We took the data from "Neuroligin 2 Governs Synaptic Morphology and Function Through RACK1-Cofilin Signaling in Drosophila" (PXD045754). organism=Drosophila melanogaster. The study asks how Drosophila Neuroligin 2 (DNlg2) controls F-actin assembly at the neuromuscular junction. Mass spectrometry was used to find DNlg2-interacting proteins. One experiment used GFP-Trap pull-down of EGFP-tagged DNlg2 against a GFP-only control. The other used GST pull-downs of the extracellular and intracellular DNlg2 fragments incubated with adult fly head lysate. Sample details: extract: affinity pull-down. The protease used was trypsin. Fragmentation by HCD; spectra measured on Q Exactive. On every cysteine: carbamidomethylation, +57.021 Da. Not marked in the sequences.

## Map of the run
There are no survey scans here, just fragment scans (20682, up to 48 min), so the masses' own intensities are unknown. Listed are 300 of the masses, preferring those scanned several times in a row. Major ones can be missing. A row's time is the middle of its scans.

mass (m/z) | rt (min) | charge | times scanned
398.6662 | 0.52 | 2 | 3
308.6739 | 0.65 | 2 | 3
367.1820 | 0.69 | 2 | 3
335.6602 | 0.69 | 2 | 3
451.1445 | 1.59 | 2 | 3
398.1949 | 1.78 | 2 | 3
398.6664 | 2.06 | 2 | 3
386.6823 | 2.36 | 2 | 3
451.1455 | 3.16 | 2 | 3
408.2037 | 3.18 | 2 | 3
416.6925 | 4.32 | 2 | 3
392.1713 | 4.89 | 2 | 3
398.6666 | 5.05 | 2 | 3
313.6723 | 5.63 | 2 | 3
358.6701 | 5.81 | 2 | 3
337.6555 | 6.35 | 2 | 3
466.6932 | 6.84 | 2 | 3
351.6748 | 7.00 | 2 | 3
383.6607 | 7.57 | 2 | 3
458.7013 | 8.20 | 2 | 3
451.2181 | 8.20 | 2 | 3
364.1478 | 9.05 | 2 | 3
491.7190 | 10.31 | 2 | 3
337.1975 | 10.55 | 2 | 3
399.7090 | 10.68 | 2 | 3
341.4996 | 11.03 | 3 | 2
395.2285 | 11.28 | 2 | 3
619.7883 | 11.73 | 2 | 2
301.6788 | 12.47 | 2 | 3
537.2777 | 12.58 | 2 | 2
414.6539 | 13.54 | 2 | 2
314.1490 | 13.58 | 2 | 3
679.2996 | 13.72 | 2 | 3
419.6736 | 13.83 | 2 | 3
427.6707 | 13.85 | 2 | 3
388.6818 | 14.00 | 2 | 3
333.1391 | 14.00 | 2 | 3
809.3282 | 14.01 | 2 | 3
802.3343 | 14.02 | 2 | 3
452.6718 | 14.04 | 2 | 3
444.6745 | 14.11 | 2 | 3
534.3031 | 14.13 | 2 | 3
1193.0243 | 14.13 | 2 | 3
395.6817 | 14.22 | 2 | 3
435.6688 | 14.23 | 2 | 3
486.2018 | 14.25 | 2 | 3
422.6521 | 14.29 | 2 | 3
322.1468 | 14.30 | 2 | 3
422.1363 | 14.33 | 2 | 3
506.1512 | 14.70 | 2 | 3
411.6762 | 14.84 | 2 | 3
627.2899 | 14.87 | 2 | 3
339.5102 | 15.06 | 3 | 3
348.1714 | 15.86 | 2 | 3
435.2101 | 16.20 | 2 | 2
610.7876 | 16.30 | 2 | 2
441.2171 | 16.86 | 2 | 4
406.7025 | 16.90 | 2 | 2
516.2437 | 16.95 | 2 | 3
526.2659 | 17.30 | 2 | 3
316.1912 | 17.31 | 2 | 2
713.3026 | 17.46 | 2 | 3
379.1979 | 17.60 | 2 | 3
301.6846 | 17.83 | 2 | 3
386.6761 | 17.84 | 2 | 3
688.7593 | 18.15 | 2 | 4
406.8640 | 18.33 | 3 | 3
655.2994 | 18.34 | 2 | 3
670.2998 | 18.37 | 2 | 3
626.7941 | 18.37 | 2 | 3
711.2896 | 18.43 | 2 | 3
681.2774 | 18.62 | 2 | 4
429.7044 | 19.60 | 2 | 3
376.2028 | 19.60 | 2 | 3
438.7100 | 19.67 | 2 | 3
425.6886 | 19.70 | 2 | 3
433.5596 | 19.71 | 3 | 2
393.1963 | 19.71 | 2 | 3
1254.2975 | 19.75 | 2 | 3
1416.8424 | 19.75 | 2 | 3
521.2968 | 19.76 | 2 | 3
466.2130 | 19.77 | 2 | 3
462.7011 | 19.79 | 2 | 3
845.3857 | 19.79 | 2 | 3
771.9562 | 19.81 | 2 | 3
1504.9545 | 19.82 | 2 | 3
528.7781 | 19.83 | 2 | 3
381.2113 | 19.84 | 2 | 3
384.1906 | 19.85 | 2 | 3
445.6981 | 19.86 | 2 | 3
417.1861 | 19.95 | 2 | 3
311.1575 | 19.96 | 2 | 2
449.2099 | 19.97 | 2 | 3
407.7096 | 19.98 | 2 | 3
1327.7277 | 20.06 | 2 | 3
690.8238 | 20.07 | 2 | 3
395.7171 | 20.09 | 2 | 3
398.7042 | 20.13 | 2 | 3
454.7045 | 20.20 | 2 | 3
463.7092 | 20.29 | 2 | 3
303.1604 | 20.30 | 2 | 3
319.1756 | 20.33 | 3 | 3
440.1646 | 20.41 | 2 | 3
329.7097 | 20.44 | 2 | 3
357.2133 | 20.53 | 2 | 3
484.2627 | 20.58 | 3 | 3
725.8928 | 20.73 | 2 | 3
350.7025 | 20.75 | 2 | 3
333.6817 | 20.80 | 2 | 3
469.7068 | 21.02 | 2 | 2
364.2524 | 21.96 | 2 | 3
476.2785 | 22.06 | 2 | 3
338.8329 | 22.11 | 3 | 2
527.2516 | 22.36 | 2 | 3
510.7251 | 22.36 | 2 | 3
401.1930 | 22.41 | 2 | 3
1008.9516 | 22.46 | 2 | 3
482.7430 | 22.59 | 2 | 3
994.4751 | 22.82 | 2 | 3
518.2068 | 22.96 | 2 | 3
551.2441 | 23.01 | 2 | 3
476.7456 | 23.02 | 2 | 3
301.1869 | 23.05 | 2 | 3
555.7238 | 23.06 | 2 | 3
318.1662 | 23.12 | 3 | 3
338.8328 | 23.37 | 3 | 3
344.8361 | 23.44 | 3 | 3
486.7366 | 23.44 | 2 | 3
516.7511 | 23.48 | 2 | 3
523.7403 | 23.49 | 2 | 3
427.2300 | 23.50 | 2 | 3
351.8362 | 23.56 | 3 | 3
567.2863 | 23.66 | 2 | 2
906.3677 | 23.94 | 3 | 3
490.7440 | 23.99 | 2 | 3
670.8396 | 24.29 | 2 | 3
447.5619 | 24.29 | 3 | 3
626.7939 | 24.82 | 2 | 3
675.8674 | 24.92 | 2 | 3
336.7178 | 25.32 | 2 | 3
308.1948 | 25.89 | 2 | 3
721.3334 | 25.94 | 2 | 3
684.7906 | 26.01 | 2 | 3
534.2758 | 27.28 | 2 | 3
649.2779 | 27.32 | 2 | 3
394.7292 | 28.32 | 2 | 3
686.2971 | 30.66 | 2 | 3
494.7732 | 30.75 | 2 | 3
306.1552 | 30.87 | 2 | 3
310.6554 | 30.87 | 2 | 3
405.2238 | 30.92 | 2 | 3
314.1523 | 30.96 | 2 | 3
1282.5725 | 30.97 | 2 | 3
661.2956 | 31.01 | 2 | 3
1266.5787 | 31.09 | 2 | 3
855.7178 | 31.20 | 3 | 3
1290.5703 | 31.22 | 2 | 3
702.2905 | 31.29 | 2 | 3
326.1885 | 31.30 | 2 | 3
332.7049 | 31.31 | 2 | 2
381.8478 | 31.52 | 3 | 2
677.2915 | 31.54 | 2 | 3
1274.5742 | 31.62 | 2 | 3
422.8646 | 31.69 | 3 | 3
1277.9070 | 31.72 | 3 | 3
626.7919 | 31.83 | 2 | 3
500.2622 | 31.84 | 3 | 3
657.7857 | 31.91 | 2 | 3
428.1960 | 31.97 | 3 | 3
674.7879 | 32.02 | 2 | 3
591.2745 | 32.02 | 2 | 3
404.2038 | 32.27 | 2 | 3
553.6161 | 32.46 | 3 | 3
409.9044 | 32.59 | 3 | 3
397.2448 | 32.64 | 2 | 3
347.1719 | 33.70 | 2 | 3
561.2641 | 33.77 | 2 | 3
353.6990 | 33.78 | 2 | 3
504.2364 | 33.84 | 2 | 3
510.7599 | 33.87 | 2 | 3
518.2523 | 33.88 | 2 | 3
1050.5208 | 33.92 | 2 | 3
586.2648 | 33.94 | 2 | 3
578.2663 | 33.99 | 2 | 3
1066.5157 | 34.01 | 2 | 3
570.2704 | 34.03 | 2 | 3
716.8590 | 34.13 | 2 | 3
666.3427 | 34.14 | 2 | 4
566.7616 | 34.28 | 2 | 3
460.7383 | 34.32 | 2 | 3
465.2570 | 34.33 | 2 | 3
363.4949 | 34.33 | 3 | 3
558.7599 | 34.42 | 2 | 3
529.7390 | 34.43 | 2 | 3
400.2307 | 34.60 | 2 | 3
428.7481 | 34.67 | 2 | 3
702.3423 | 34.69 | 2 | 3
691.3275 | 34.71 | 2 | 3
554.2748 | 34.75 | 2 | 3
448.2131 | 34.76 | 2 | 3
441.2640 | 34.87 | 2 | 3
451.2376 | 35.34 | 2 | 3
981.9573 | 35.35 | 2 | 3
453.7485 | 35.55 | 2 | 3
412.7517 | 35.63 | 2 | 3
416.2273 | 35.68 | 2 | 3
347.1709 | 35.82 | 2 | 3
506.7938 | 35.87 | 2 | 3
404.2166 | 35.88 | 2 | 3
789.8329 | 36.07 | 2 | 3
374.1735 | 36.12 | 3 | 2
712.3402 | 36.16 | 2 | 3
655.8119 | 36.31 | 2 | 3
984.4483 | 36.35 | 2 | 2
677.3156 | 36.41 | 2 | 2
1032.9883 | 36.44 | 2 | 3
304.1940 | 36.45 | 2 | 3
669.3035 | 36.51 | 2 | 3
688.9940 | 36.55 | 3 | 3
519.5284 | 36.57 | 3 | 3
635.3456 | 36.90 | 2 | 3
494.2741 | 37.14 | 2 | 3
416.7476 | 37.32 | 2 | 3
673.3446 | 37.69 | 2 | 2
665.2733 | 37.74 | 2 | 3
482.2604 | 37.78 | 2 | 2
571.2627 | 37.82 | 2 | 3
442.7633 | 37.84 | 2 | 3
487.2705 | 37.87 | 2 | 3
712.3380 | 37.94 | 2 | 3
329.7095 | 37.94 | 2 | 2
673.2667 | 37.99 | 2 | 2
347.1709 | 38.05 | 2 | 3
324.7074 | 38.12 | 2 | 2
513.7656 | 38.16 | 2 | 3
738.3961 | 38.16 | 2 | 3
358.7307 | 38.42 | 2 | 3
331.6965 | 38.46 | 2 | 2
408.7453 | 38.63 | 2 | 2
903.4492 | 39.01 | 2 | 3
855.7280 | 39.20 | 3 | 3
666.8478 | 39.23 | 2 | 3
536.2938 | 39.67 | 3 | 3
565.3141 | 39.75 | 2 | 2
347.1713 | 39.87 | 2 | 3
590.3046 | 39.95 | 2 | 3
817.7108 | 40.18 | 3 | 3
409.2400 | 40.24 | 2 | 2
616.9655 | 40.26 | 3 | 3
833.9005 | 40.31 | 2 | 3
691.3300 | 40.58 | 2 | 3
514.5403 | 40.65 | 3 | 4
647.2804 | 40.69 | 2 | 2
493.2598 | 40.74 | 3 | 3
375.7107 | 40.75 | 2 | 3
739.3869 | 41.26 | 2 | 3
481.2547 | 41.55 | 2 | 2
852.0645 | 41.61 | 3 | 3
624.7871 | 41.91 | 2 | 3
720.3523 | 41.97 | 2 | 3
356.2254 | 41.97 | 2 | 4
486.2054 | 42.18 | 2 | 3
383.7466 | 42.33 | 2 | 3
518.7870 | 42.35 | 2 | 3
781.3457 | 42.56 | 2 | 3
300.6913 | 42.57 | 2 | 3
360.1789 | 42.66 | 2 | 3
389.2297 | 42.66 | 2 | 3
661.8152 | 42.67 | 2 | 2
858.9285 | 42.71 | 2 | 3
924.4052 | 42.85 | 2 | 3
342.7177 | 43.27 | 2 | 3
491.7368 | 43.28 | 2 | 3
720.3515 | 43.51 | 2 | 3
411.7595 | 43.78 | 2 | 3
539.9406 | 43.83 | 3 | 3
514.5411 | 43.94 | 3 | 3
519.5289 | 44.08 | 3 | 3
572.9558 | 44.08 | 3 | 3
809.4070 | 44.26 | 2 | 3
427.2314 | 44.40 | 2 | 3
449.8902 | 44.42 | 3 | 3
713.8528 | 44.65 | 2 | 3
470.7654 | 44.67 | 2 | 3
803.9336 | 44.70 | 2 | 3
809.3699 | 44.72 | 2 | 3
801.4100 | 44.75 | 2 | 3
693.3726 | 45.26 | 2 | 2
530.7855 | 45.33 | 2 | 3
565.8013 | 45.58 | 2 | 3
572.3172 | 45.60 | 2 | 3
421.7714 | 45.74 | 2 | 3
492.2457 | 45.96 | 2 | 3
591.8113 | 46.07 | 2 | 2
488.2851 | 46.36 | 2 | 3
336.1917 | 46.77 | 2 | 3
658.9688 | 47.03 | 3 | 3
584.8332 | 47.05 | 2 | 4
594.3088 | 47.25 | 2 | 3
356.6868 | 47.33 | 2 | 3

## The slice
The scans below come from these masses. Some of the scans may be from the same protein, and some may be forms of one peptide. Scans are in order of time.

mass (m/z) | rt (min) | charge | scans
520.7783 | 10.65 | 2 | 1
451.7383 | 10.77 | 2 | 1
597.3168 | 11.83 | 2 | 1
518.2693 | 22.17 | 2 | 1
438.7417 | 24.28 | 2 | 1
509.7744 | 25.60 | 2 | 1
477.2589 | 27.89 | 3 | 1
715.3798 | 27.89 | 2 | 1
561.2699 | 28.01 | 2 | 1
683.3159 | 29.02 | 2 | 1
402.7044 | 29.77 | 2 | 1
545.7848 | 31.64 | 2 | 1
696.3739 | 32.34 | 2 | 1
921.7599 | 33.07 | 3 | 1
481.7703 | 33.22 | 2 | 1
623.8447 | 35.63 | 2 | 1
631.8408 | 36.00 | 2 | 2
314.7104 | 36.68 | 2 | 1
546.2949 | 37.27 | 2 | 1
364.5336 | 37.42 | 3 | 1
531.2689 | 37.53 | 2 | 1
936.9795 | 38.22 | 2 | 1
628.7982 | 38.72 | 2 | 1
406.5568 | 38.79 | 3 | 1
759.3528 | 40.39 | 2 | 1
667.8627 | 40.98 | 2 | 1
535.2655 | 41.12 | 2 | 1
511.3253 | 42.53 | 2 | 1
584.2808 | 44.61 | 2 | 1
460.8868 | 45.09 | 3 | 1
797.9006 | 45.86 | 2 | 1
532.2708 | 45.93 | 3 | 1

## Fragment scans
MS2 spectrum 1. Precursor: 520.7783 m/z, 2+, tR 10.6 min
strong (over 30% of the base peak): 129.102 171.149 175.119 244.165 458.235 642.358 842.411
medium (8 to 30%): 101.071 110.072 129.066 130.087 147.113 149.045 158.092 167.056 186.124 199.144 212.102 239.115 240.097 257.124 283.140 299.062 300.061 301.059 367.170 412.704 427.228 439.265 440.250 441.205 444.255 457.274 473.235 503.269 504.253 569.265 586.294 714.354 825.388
Peaks accounted for:
y1: 175.119
y4: 458.235
y5: 586.294
y6: 714.354
y7: 842.411
b2: 199.144
y1-NH3: 158.092
y4-NH3: 441.205
y5-NH3: 569.265
y7-NH3: 825.388
y7-H2O++: 412.704
a2: 171.149
int(QPG): 283.140
Imm-Q: 101.071
Peptide candidates:
1. VVQQQPGER	99%

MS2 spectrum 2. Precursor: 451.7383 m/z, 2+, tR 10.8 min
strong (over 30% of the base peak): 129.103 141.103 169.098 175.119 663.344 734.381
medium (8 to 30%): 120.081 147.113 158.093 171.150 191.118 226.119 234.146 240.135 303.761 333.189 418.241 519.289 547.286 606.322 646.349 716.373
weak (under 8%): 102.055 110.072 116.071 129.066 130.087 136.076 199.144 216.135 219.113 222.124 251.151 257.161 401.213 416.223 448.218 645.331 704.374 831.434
Peaks accounted for:
y1: 175.119
y4: 418.241
y5: 519.289
y6: 606.322
y7: 663.344
y8: 734.381
y9: 831.434
y9++: 416.223
b2: 169.098
b3: 240.135
y1-NH3: 158.093
y2-NH3: 257.161
y4-NH3: 401.213
y7-H2O: 645.331
y8-H2O: 716.373
b3-H2O: 222.124
a2: 141.103
int(AG): 129.066
int(PAG): 226.119
Peptide candidates:
1. APAGSTGSVR	99%

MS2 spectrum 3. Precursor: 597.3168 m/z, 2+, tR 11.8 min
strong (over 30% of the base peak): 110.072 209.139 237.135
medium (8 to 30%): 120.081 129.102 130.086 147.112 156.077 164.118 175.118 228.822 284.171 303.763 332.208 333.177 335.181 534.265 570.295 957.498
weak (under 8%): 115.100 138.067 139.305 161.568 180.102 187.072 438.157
Peaks accounted for:
y1: 147.112
y2: 284.171
y8: 957.498
b2: 237.135
y1-H2O: 129.102
y1-NH3: 130.086
b3-H2O: 332.208
a2: 209.139
Imm-H: 110.072
Peptide candidates:
1. HVITTQTEHK	75%

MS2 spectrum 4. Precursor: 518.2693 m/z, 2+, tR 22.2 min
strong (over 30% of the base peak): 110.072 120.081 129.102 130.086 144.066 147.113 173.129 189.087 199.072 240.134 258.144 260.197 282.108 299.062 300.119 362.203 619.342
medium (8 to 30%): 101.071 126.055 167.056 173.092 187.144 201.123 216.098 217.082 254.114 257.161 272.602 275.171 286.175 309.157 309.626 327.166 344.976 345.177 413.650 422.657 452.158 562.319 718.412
Peaks accounted for:
y1: 147.113
y2: 275.171
y3: 362.203
y5: 562.319
y6: 619.342
y7: 718.412
b2: 217.082
y1-H2O: 129.102
y1-NH3: 130.086
y2-H2O: 257.161
y2-NH3: 258.144
y3-NH3: 345.177
b2-H2O: 199.072
b3-H2O: 300.119
a2: 189.087
int(TV-CO): 173.129
int(TV): 201.123
int(SQ): 216.098
Imm-Q: 101.071
Peptide candidates:
1. DTTVGSLSQK	99%

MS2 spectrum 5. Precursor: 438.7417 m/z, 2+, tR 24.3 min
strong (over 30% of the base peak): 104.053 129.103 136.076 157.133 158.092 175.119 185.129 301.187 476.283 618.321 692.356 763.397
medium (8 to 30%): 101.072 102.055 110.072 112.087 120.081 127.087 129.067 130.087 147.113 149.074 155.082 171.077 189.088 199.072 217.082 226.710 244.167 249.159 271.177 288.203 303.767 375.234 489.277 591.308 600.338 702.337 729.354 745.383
Peaks accounted for:
y1: 175.119
y2: 288.203
y3: 375.234
y4: 476.283
y5: 591.308
y6: 692.356
y7: 763.397
b2: 185.129
y1-NH3: 158.092
y2-NH3: 271.177
y7-H2O: 745.383
a2: 157.133
int(TS-H2O): 171.077
int(TS): 189.088
int(TD-H2O): 199.072
int(TD): 217.082
Imm-R-NH3: 112.087
Peptide candidates:
1. IATDTSLR	99%

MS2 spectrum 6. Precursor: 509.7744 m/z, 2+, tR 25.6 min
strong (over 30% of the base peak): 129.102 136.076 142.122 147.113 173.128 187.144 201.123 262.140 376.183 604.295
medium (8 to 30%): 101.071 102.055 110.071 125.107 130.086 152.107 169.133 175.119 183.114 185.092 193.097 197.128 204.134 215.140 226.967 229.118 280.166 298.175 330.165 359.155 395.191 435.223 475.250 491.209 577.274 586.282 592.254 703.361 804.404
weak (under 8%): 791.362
Peaks accounted for:
y1: 147.113
y2: 262.140
y3: 376.183
y4: 475.250
y5: 604.295
y6: 703.361
y7: 804.404
b2: 215.140
y1-H2O: 129.102
y1-NH3: 130.086
y3-NH3: 359.155
y5-H2O: 586.282
b2-H2O: 197.128
b3-H2O: 298.175
a2: 187.144
int(TV-CO): 173.128
int(TV-H2O): 183.114
int(TV): 201.123
int(VE): 229.118
int(TVE): 330.165
Imm-E: 102.055
Peptide candidates:
1. LTTVEVNDK	99%

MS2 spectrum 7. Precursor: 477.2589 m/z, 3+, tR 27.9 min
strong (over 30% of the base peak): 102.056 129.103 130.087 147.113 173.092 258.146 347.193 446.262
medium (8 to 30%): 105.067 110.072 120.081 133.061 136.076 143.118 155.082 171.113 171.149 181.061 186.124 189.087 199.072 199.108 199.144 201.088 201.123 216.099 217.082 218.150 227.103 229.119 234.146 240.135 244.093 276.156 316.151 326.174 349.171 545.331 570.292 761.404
Peaks accounted for:
y1: 147.113
y2: 276.156
y3: 347.193
y4: 446.262
y5: 545.331
y7: 761.404
b2: 216.099
b5: 570.292
y1-H2O: 129.103
y1-NH3: 130.087
y2-H2O: 258.146
b2-NH3: 199.072
b6-H2O++: 326.174
int(EVS): 316.151
Imm-E: 102.056
Peptide candidates:
1. SQKPEVSEVVAEK	90%

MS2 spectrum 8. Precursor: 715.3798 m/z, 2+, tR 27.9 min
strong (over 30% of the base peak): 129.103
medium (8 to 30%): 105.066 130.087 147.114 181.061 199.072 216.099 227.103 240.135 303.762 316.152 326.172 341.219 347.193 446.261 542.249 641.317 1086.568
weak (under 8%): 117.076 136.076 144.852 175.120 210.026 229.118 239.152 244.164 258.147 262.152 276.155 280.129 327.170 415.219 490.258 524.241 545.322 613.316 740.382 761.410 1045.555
The same neutral mass as scan 7, at another charge and at about the same time. Shared peaks include that scan's b2, y1, y2, y3, y4, y5 and y7.
Peaks accounted for:
y1: 147.114
y2: 276.155
y3: 347.193
y4: 446.261
y5: 545.322
y7: 761.410
y10: 1086.568
b2: 216.099
y1-H2O: 129.103
y1-NH3: 130.087
y2-H2O: 258.147
b2-NH3: 199.072
b3-NH3: 327.170
b6-H2O++: 326.172
int(EVS): 316.152
int(VSEV): 415.219
int(PEVSE): 542.249
int(PEVSEV): 641.317
Peptide candidates:
1. SQKPEVSEVVAEK	99%

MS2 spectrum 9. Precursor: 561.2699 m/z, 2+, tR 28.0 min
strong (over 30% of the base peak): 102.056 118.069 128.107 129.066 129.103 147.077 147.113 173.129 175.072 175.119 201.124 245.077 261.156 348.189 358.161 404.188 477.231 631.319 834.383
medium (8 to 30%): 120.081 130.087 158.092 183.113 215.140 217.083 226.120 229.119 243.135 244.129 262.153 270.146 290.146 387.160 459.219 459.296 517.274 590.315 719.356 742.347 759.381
Peaks accounted for:
y1: 147.113
y2: 261.156
y3: 348.189
y4: 477.231
y5: 590.315
y6: 719.356
y7: 834.383
b2: 175.072
y1-H2O: 129.103
y1-NH3: 130.087
y2-NH3: 244.129
y4-H2O: 459.219
b3-H2O: 270.146
a2: 147.077
int(IDE): 358.161
Imm-E: 102.056
Peptide candidates:
1. SSIDEIESNK	99%

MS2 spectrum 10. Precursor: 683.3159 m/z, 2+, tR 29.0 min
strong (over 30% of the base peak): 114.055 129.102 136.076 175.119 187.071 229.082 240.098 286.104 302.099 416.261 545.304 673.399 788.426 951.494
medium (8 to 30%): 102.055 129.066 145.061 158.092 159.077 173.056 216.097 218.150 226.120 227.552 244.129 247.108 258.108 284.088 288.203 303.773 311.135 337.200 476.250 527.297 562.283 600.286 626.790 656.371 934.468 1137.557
Peaks accounted for:
y1: 175.119
y2: 288.203
y3: 416.261
y4: 545.304
y5: 673.399
y5++: 337.200
y6: 788.426
y7: 951.494
y7++: 476.250
y9: 1137.557
y10++: 626.790
b1: 114.055
b2: 229.082
b3: 286.104
y1-NH3: 158.092
y4-H2O: 527.297
y5-NH3: 656.371
y7-NH3: 934.468
a3: 258.108
int(DG-CO): 145.061
int(GE-CO): 159.077
int(DG): 173.056
int(GE): 187.071
int(DK): 244.129
int(DGE-H2O): 284.088
int(DGE): 302.099
Imm-E: 102.055
Imm-Y: 136.076
Peptide candidates:
1. (ac)-ADGEYDKEQLR	99%

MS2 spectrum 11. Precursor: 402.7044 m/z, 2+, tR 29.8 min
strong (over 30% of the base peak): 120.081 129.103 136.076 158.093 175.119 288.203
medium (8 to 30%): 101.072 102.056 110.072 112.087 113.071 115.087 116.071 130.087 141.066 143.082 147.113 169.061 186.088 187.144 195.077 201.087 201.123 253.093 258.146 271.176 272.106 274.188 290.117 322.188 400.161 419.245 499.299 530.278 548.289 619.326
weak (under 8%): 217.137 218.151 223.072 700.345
Peaks accounted for:
y1: 175.119
y2: 288.203
y3: 419.245
y4: 548.289
y5: 619.326
b2: 186.088
y2-NH3: 271.176
y4-H2O: 530.278
b2-NH3: 169.061
a2: 158.093
int(AA-CO): 115.087
int(AA): 143.082
int(AE): 201.087
Imm-E: 102.056
Imm-R-NH3: 112.087
Peptide candidates:
1. NAAEMLR	95%

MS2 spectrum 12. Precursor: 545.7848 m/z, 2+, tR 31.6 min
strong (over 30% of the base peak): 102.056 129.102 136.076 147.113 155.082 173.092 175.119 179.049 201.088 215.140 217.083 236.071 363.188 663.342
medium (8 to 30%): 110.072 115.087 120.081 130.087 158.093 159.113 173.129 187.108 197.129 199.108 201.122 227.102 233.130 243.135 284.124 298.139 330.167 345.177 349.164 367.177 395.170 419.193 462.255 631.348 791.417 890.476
Peaks accounted for:
y1: 147.113
y3: 363.188
y4: 462.255
y7: 791.417
y8: 890.476
b2: 201.088
y1-H2O: 129.102
y1-NH3: 130.087
y3-H2O: 345.177
a2: 173.092
int(SEI): 330.167
Imm-E: 102.056
Peptide candidates:
1. AEVSEIVSEK	99%

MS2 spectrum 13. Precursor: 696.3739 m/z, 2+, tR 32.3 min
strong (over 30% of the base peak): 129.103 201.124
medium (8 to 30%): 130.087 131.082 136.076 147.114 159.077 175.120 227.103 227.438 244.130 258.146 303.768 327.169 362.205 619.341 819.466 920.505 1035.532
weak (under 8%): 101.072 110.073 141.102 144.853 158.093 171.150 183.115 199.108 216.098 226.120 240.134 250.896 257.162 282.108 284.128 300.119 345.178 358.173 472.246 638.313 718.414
Relative to scan 4, the neutral mass is about 356.21 Da heavier. Recurring here: scan 4's y1, y3, y6 and y7.
Peaks accounted for:
y1: 147.114
y3: 362.205
y6: 619.341
y7: 718.414
y8: 819.466
y9: 920.505
y10: 1035.532
b4: 472.246
y1-H2O: 129.103
y1-NH3: 130.087
y2-H2O: 257.162
y2-NH3: 258.146
y3-NH3: 345.178
a2: 201.124
int(VGS-H2O): 226.120
int(VGS): 244.130
Imm-Q: 101.072
Peptide candidates:
1. DIKDTTVGSLSQK	95%

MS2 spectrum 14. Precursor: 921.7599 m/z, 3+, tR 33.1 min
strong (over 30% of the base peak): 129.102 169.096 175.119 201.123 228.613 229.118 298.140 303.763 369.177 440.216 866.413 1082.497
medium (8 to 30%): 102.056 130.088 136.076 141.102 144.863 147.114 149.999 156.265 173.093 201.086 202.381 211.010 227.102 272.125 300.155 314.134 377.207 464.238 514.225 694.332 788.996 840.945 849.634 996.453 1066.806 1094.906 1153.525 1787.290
Peaks accounted for:
y1: 147.114
y3: 377.207
y4: 464.238
y6: 694.332
y8: 866.413
y10: 1082.497
y11: 1153.525
b2: 229.118
b3: 300.155
y1-H2O: 129.102
y1-NH3: 130.088
a2: 201.123
int(AEA): 272.125
int(EAP): 298.140
int(EAPA): 369.177
int(PAEAA): 440.216
Imm-E: 102.056
Peptide candidates:
1. VEAPAEAAKPESEATEASETAETSTEK	90%

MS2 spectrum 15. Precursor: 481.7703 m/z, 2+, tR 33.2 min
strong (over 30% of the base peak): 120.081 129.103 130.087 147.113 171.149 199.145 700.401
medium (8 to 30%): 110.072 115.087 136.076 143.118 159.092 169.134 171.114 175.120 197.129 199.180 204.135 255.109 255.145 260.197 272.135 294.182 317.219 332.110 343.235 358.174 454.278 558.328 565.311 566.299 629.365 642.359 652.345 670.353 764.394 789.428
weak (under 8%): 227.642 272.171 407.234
Peaks accounted for:
y1: 147.113
y2: 260.197
y3: 407.234
y7: 764.394
b2: 199.145
y1-H2O: 129.103
y1-NH3: 130.087
y3-CH4SO: 343.235
y5-CH4SO: 558.328
y6-CH4SO: 629.365
y7-CH4SO: 700.401
a2: 171.149
int(AANT): 358.174
Peptide candidates:
1. VVAANTM(ox)LK	99%

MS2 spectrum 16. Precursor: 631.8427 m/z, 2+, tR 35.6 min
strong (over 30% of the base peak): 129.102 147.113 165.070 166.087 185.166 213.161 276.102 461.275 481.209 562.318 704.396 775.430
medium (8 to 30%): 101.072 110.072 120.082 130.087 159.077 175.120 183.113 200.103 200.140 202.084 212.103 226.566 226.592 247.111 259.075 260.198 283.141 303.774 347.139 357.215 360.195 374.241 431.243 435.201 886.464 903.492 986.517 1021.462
Peaks accounted for:
y1: 147.113
y2: 260.198
y3: 374.241
y4: 461.275
y5: 562.318
y7: 704.396
y8: 775.430
y9: 903.492
b2: 213.161
b3: 360.195
y1-H2O: 129.102
y1-NH3: 130.087
y3-NH3: 357.215
y9-NH3: 886.464
a2: 185.166
int(QA): 200.103
int(SN): 202.084
int(VM(ox)): 247.111
int(M(ox)Q): 276.102
int(M(ox)QA): 347.139
Imm-Q: 101.072
Peptide candidates:
1. IVM(ox)QAAATSNLK	99%

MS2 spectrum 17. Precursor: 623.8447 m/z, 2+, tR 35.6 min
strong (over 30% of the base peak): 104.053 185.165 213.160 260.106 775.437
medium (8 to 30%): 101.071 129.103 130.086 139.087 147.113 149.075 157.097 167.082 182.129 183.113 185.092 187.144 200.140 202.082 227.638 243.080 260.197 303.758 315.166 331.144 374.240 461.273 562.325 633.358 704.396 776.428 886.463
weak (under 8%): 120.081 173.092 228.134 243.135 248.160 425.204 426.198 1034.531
Compared with scan 16, this peptide measures about 16.00 Da lighter. The peaks in common include that scan's b2, y1, y2, y3, y4, y5, y7 and y8.
Peaks accounted for:
y1: 147.113
y2: 260.197
y3: 374.240
y4: 461.273
y5: 562.325
y6: 633.358
y7: 704.396
y8: 775.437
y10: 1034.531
b2: 213.160
y1-H2O: 129.103
y1-NH3: 130.086
y9-NH3: 886.463
a2: 185.165
int(AT): 173.092
int(NL-CO): 200.140
int(SN): 202.082
int(NL): 228.134
int(MQ): 260.106
int(SNL): 315.166
int(MQA): 331.144
Imm-Q: 101.071
Imm-M: 104.053
Peptide candidates:
1. IVMQAAATSNLK	99%

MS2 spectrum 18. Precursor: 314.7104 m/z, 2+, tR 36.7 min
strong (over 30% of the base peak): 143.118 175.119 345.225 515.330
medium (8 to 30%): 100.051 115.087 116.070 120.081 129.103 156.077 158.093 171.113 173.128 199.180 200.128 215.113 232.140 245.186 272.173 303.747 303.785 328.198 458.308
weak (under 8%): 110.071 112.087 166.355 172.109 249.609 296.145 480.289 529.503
Peaks accounted for: none made
Peptide candidates: no reliable match

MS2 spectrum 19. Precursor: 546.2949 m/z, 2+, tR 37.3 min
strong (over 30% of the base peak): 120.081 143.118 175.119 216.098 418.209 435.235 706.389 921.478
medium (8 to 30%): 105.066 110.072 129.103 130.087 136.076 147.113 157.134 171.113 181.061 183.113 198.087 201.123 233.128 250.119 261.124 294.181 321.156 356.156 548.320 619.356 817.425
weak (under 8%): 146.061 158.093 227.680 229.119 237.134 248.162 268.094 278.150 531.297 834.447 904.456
Peaks accounted for:
y1: 175.119
y3: 435.235
y4: 548.320
y5: 619.356
y6: 706.389
y7: 834.447
y8: 921.478
b2: 171.113
y1-NH3: 158.093
y2-NH3: 321.156
y3-NH3: 418.209
y4-NH3: 531.297
y7-NH3: 817.425
y8-NH3: 904.456
a2: 143.118
int(IS-H2O): 183.113
int(SQ-H2O): 198.087
int(IS): 201.123
int(SQ): 216.098
int(PY-CO): 233.128
int(PY): 261.124
Imm-Y: 136.076
Peptide candidates:
1. GISQSALPYR	99%

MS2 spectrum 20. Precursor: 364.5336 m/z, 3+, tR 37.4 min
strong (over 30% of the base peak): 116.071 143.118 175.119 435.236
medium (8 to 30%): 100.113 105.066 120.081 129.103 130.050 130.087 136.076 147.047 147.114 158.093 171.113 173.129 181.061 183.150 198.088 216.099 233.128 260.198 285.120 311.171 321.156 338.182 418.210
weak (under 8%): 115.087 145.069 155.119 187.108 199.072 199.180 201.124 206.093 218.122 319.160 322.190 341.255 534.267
Same neutral mass as scan 19, in a different charge state and at about the same time. The peaks in common include scan 19's b2, y1 and y3.
Peaks accounted for:
y1: 175.119
y2: 338.182
y3: 435.236
y3++: 218.122
b2: 171.113
y1-NH3: 158.093
y2-NH3: 321.156
y3-NH3: 418.210
a2: 143.118
Imm-Y: 136.076
Peptide candidates:
1. GISQSALPYR	90%

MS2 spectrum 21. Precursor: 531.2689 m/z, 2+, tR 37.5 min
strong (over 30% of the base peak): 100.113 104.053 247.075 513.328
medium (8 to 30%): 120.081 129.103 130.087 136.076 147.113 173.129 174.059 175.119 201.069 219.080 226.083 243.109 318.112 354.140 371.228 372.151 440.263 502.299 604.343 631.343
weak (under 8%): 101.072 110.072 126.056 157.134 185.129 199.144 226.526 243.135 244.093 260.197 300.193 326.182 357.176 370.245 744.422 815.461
Peaks accounted for:
y1: 147.113
y2: 260.197
y4: 502.299
y5: 631.343
y6: 744.422
y7: 815.461
b2: 247.075
b3: 318.112
y1-H2O: 129.103
y1-NH3: 130.087
y3-H2O: 370.245
y3-NH3: 371.228
a2: 219.080
int(ENQ-H2O): 354.140
int(LEN): 357.176
int(ENQ): 372.151
Imm-Q: 101.072
Imm-M: 104.053
Peptide candidates:
1. MDALENQLK	99%

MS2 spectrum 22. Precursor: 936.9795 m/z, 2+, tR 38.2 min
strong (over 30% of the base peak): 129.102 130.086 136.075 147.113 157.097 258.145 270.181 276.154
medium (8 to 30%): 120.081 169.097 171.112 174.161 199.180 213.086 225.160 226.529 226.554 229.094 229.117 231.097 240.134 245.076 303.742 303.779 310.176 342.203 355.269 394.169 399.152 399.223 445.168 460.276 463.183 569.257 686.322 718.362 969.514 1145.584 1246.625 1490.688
Peaks accounted for:
y1: 147.113
y2: 276.154
y4: 460.276
y6: 718.362
y10: 1145.584
y11: 1246.625
y13: 1490.688
b2: 157.097
b3: 270.181
y1-NH3: 130.086
y2-H2O: 258.145
a2: 129.102
int(GL): 171.112
int(ET-H2O): 213.086
int(NN): 229.094
int(ID): 229.117
int(ET): 231.097
int(DE): 245.076
int(LID): 342.203
int(GLID): 399.223
Peptide candidates:
1. VGLIDETANNKEEAIEK	99%

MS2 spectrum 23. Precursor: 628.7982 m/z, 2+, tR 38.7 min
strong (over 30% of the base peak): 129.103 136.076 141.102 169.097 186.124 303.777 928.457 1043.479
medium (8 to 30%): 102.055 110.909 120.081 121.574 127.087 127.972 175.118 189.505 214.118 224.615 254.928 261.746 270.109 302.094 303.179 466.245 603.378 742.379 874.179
Peaks accounted for:
y1: 175.118
y3: 303.179
y4: 466.245
y6: 742.379
y8: 928.457
y9: 1043.479
b2: 214.118
a2: 186.124
Imm-E: 102.055
Imm-Y: 136.076
Peptide candidates:
1. NVDGEYLYAGR	99%

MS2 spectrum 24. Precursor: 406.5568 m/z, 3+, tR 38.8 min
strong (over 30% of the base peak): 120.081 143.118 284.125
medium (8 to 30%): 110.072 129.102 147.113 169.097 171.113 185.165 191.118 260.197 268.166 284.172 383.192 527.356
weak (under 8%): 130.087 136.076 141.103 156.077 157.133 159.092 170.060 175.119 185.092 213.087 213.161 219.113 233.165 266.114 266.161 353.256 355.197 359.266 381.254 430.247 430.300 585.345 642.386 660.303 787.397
Peaks accounted for:
y1: 147.113
y2: 284.172
y5: 585.345
y7: 787.397
b2: 219.113
y1-H2O: 129.102
y1-NH3: 130.087
y2-H2O: 266.161
a2: 191.118
Imm-H: 110.072
Imm-F: 120.081
Peptide candidates:
1. AFIVSDSTIHK	99%

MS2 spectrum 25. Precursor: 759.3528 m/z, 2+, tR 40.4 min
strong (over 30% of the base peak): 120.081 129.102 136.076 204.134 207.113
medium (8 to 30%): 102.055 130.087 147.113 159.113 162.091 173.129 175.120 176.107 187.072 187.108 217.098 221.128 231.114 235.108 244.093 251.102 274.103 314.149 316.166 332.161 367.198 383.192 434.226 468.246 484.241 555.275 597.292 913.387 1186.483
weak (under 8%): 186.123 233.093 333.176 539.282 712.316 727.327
Peaks accounted for:
y1: 147.113
y3: 333.176
y4: 434.226
y5: 597.292
y6: 712.316
y1-H2O: 129.102
y1-NH3: 130.087
b2-H2O: 231.114
b3-H2O: 332.161
a2: 221.128
Imm-E: 102.055
Imm-F: 120.081
Imm-Y: 136.076
Peptide candidates:
1. FTTVEEVDYTADK	90%

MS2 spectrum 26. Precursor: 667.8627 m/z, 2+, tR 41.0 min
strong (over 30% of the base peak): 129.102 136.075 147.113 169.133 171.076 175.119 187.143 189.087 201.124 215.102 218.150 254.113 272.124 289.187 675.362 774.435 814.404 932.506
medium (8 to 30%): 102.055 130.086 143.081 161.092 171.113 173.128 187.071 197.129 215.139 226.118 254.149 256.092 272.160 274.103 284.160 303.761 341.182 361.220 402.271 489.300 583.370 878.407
Peaks accounted for:
y1: 147.113
y2: 218.150
y3: 289.187
y4: 402.271
y5: 489.300
y7: 675.362
y8: 774.435
y10: 932.506
b2: 189.087
y1-H2O: 129.102
y1-NH3: 130.086
y2-NH3: 201.124
y3-NH3: 272.160
b2-H2O: 171.076
b3-H2O: 272.124
a2: 161.092
int(AA): 143.081
int(AV): 171.113
int(GE): 187.071
int(TI-CO): 187.143
int(TI-H2O): 197.129
int(TI): 215.139
int(GES-H2O): 256.092
int(GES): 274.103
Imm-E: 102.055
Peptide candidates:
1. TSTISAVGESIAAK	99%

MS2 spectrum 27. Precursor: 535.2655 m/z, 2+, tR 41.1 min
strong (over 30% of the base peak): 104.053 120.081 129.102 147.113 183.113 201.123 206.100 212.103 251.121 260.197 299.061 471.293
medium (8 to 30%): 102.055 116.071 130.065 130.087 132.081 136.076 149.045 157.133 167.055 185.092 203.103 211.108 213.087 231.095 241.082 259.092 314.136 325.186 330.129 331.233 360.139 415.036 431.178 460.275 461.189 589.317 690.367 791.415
Peaks accounted for:
y1: 147.113
y2: 260.197
y3: 331.233
y4: 460.275
y5: 589.317
y6: 690.367
y7: 791.415
y1-H2O: 129.102
y1-NH3: 130.087
a2: 251.121
int(EEA): 330.129
int(TEE): 360.139
int(TEEA): 431.178
int(TTEE): 461.189
Imm-E: 102.055
Imm-M: 104.053
Imm-F: 120.081
Peptide candidates:
1. MFTTEEALK	99%

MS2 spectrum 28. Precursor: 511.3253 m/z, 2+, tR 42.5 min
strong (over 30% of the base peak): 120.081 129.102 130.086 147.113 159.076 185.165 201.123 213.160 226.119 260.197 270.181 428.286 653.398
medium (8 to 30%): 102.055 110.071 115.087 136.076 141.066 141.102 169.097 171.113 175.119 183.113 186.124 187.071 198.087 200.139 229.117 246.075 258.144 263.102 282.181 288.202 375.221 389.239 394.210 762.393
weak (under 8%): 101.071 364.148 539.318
Peaks accounted for:
y1: 147.113
y2: 260.197
y4: 428.286
y6: 653.398
b2: 213.160
b3: 270.181
y1-H2O: 129.102
y1-NH3: 130.086
y5-NH3: 539.318
a2: 185.165
int(PAL): 282.181
int(PQPA): 394.210
Imm-Q: 101.071
Peptide candidates:
1. VIGVPQPALK	99%

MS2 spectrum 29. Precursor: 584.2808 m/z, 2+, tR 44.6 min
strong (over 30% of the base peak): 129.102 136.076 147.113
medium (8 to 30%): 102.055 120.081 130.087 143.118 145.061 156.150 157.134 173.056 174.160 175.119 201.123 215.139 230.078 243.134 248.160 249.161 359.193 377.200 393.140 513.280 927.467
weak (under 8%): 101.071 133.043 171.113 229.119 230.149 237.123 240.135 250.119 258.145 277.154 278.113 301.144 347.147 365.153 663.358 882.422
Peaks accounted for:
y1: 147.113
y2: 248.160
y3: 377.200
y7: 882.422
b2: 173.056
y1-H2O: 129.102
y1-NH3: 130.087
y2-H2O: 230.149
y3-H2O: 359.193
a2: 145.061
a3: 258.145
int(DNY): 393.140
Imm-E: 102.055
Imm-Y: 136.076
Peptide candidates:
1. DGLDNYLETK	99%

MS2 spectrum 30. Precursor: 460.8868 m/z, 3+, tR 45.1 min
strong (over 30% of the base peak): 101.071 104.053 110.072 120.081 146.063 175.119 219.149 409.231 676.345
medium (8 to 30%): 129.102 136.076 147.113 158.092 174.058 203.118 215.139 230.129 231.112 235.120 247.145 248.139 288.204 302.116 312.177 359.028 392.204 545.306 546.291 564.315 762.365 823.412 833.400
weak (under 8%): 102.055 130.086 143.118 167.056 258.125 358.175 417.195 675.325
Peaks accounted for:
y1: 175.119
y2: 312.177
y3: 409.231
y4: 546.291
y5: 675.325
y6: 762.365
y7: 833.400
b1: 174.058
b2: 302.116
y1-NH3: 158.092
y3-NH3: 392.204
a1: 146.063
int(FV-CO): 219.149
int(HP): 235.120
int(FV): 247.145
Imm-Q: 101.071
Imm-E: 102.055
Imm-M: 104.053
Imm-H: 110.072
Imm-F: 120.081
Peptide candidates:
1. (ac)-MQFVASEHPHR	99%

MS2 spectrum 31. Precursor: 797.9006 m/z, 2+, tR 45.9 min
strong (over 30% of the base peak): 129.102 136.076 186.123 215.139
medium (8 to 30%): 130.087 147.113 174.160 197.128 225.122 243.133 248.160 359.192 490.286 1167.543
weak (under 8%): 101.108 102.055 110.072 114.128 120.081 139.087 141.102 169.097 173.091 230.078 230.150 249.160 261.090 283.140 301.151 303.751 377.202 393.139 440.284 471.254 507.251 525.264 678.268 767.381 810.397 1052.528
Compared with scan 29, the neutral mass is about 427.24 Da heavier. Recurring here: scan 29's y1, y2 and y3.
Peaks accounted for:
y1: 147.113
y2: 248.160
y3: 377.202
y4: 490.286
y6: 767.381
y9: 1052.528
y10: 1167.543
b2: 243.133
y1-H2O: 129.102
y1-NH3: 130.087
y2-H2O: 230.150
y3-H2O: 359.192
b2-H2O: 225.122
b5-H2O: 525.264
b8-H2O: 810.397
a1: 102.055
a2: 215.139
int(GK): 186.123
int(DN): 230.078
int(GKD): 301.151
int(DNY): 393.139
Imm-K: 101.108
Imm-Y: 136.076
Peptide candidates:
1. ELGKDGLDNYLETK	99%

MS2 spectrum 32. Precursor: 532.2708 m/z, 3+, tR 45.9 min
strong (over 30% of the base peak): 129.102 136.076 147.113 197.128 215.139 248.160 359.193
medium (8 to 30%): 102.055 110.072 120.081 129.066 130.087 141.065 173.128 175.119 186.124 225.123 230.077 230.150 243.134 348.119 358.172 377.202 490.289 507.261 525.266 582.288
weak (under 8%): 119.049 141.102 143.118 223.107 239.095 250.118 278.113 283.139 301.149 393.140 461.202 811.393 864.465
The same neutral mass as scan 31, at another charge and at about the same time. Recurring here: scan 31's b2, y1, y2, y3 and y4.
Peaks accounted for:
y1: 147.113
y2: 248.160
y3: 377.202
y4: 490.289
b2: 243.134
y1-H2O: 129.102
y1-NH3: 130.087
y2-H2O: 230.150
y3-H2O: 359.193
b2-H2O: 225.123
b5-H2O: 525.266
b6-H2O: 582.288
a1: 102.055
a2: 215.139
int(GK): 186.124
int(DN): 230.077
int(NY-CO): 250.118
int(NY): 278.113
int(GKD): 301.149
int(GKDG): 358.172
int(DNY): 393.140
Imm-Y: 136.076
Peptide candidates:
1. ELGKDGLDNYLETK	90%

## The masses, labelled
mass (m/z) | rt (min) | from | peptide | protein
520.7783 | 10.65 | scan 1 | VVQQQPGER | Myo31DF
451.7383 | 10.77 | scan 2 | APAGSTGSVR | CG11334
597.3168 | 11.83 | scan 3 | HVITTQTEHK (uncertain) | Nfs1, if the peptide is right
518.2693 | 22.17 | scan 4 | DTTVGSLSQK | Rpn8
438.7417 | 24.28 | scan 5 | IATDTSLR | rept
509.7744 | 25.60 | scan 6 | LTTVEVNDK | Enoyl-CoA delta isomerase 1, mitochondrial (Q9VL68)
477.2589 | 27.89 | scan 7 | SQKPEVSEVVAEK | Strn-Mlck
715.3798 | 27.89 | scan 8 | SQKPEVSEVVAEK | Strn-Mlck
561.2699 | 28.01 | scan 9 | SSIDEIESNK | Enoyl-CoA delta isomerase 1, mitochondrial (Q9VL68)
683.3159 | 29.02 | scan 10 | (ac)-ADGEYDKEQLR | TpnC4
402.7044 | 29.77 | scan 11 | NAAEMLR | SmydA-2
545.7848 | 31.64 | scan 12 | AEVSEIVSEK | Strn-Mlck
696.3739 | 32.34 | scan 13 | DIKDTTVGSLSQK | Rpn8
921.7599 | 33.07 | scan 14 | VEAPAEAAKPESEATEASETAETSTEK | Uncharacterized protein, isoform C (E1JGL8)
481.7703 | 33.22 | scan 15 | VVAANTM(ox)LK | Prosbeta2
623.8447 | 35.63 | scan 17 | IVMQAAATSNLK | GH20910p (A9UNE9)
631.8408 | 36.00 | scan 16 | IVM(ox)QAAATSNLK | GH20910p (A9UNE9)
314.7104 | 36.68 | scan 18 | no label | -
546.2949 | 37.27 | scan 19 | GISQSALPYR | RpS13
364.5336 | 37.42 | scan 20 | GISQSALPYR | RpS13
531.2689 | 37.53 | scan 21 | MDALENQLK | Tm1
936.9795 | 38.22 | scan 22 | VGLIDETANNKEEAIEK | Enoyl-CoA delta isomerase 1, mitochondrial (Q9VL68)
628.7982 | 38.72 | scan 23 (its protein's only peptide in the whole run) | NVDGEYLYAGR | LP03183p (D9PTS0) (rests on one peptide)
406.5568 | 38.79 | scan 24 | AFIVSDSTIHK | Myo31DF
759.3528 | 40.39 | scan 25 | FTTVEEVDYTADK | Nfs1
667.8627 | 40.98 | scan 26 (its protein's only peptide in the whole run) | TSTISAVGESIAAK | mRpL50 (rests on one peptide)
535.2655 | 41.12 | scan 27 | MFTTEEALK | Enoyl-CoA delta isomerase 1, mitochondrial (Q9VL68)
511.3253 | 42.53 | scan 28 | VIGVPQPALK | Strn-Mlck
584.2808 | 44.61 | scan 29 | DGLDNYLETK | GH20910p (A9UNE9)
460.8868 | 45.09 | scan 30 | (ac)-MQFVASEHPHR | Galt
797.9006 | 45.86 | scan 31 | ELGKDGLDNYLETK | GH20910p (A9UNE9)
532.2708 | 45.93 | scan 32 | ELGKDGLDNYLETK | GH20910p (A9UNE9)

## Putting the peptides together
- Scans 1 and 24: 2 peptides of Unconventional myosin ID (Myo31DF, Q23978). These scans cover residues 189-197 and 874-884 of its 1011 residues.
- Scans 4 and 13: 2 peptides of 26S proteasome non-ATPase regulatory subunit 7 (Rpn8, P26270). These scans cover residues 181-193 of its 338 residues.
- Scans 6, 9, 22 and 27: 4 peptides of Enoyl-CoA delta isomerase 1, mitochondrial (Dmel\CG4598, Q9VL68). These scans cover residues 25-33, 59-68 and 187-212 of its 281 residues.
- Scans 7, 8, 12 and 28: 3 peptides of Stretchin-Mlck, isoform U (Strn-Mlck, A0A0B4KG35). These scans cover residues 658-667, 2673-2685 and 3557-3566 of its 8255 residues.
- Scans 16, 17, 29, 31 and 32: 3 peptides of GH20910p (A9UNE9). These scans cover residues 258-269 and 482-495 of its 502 residues.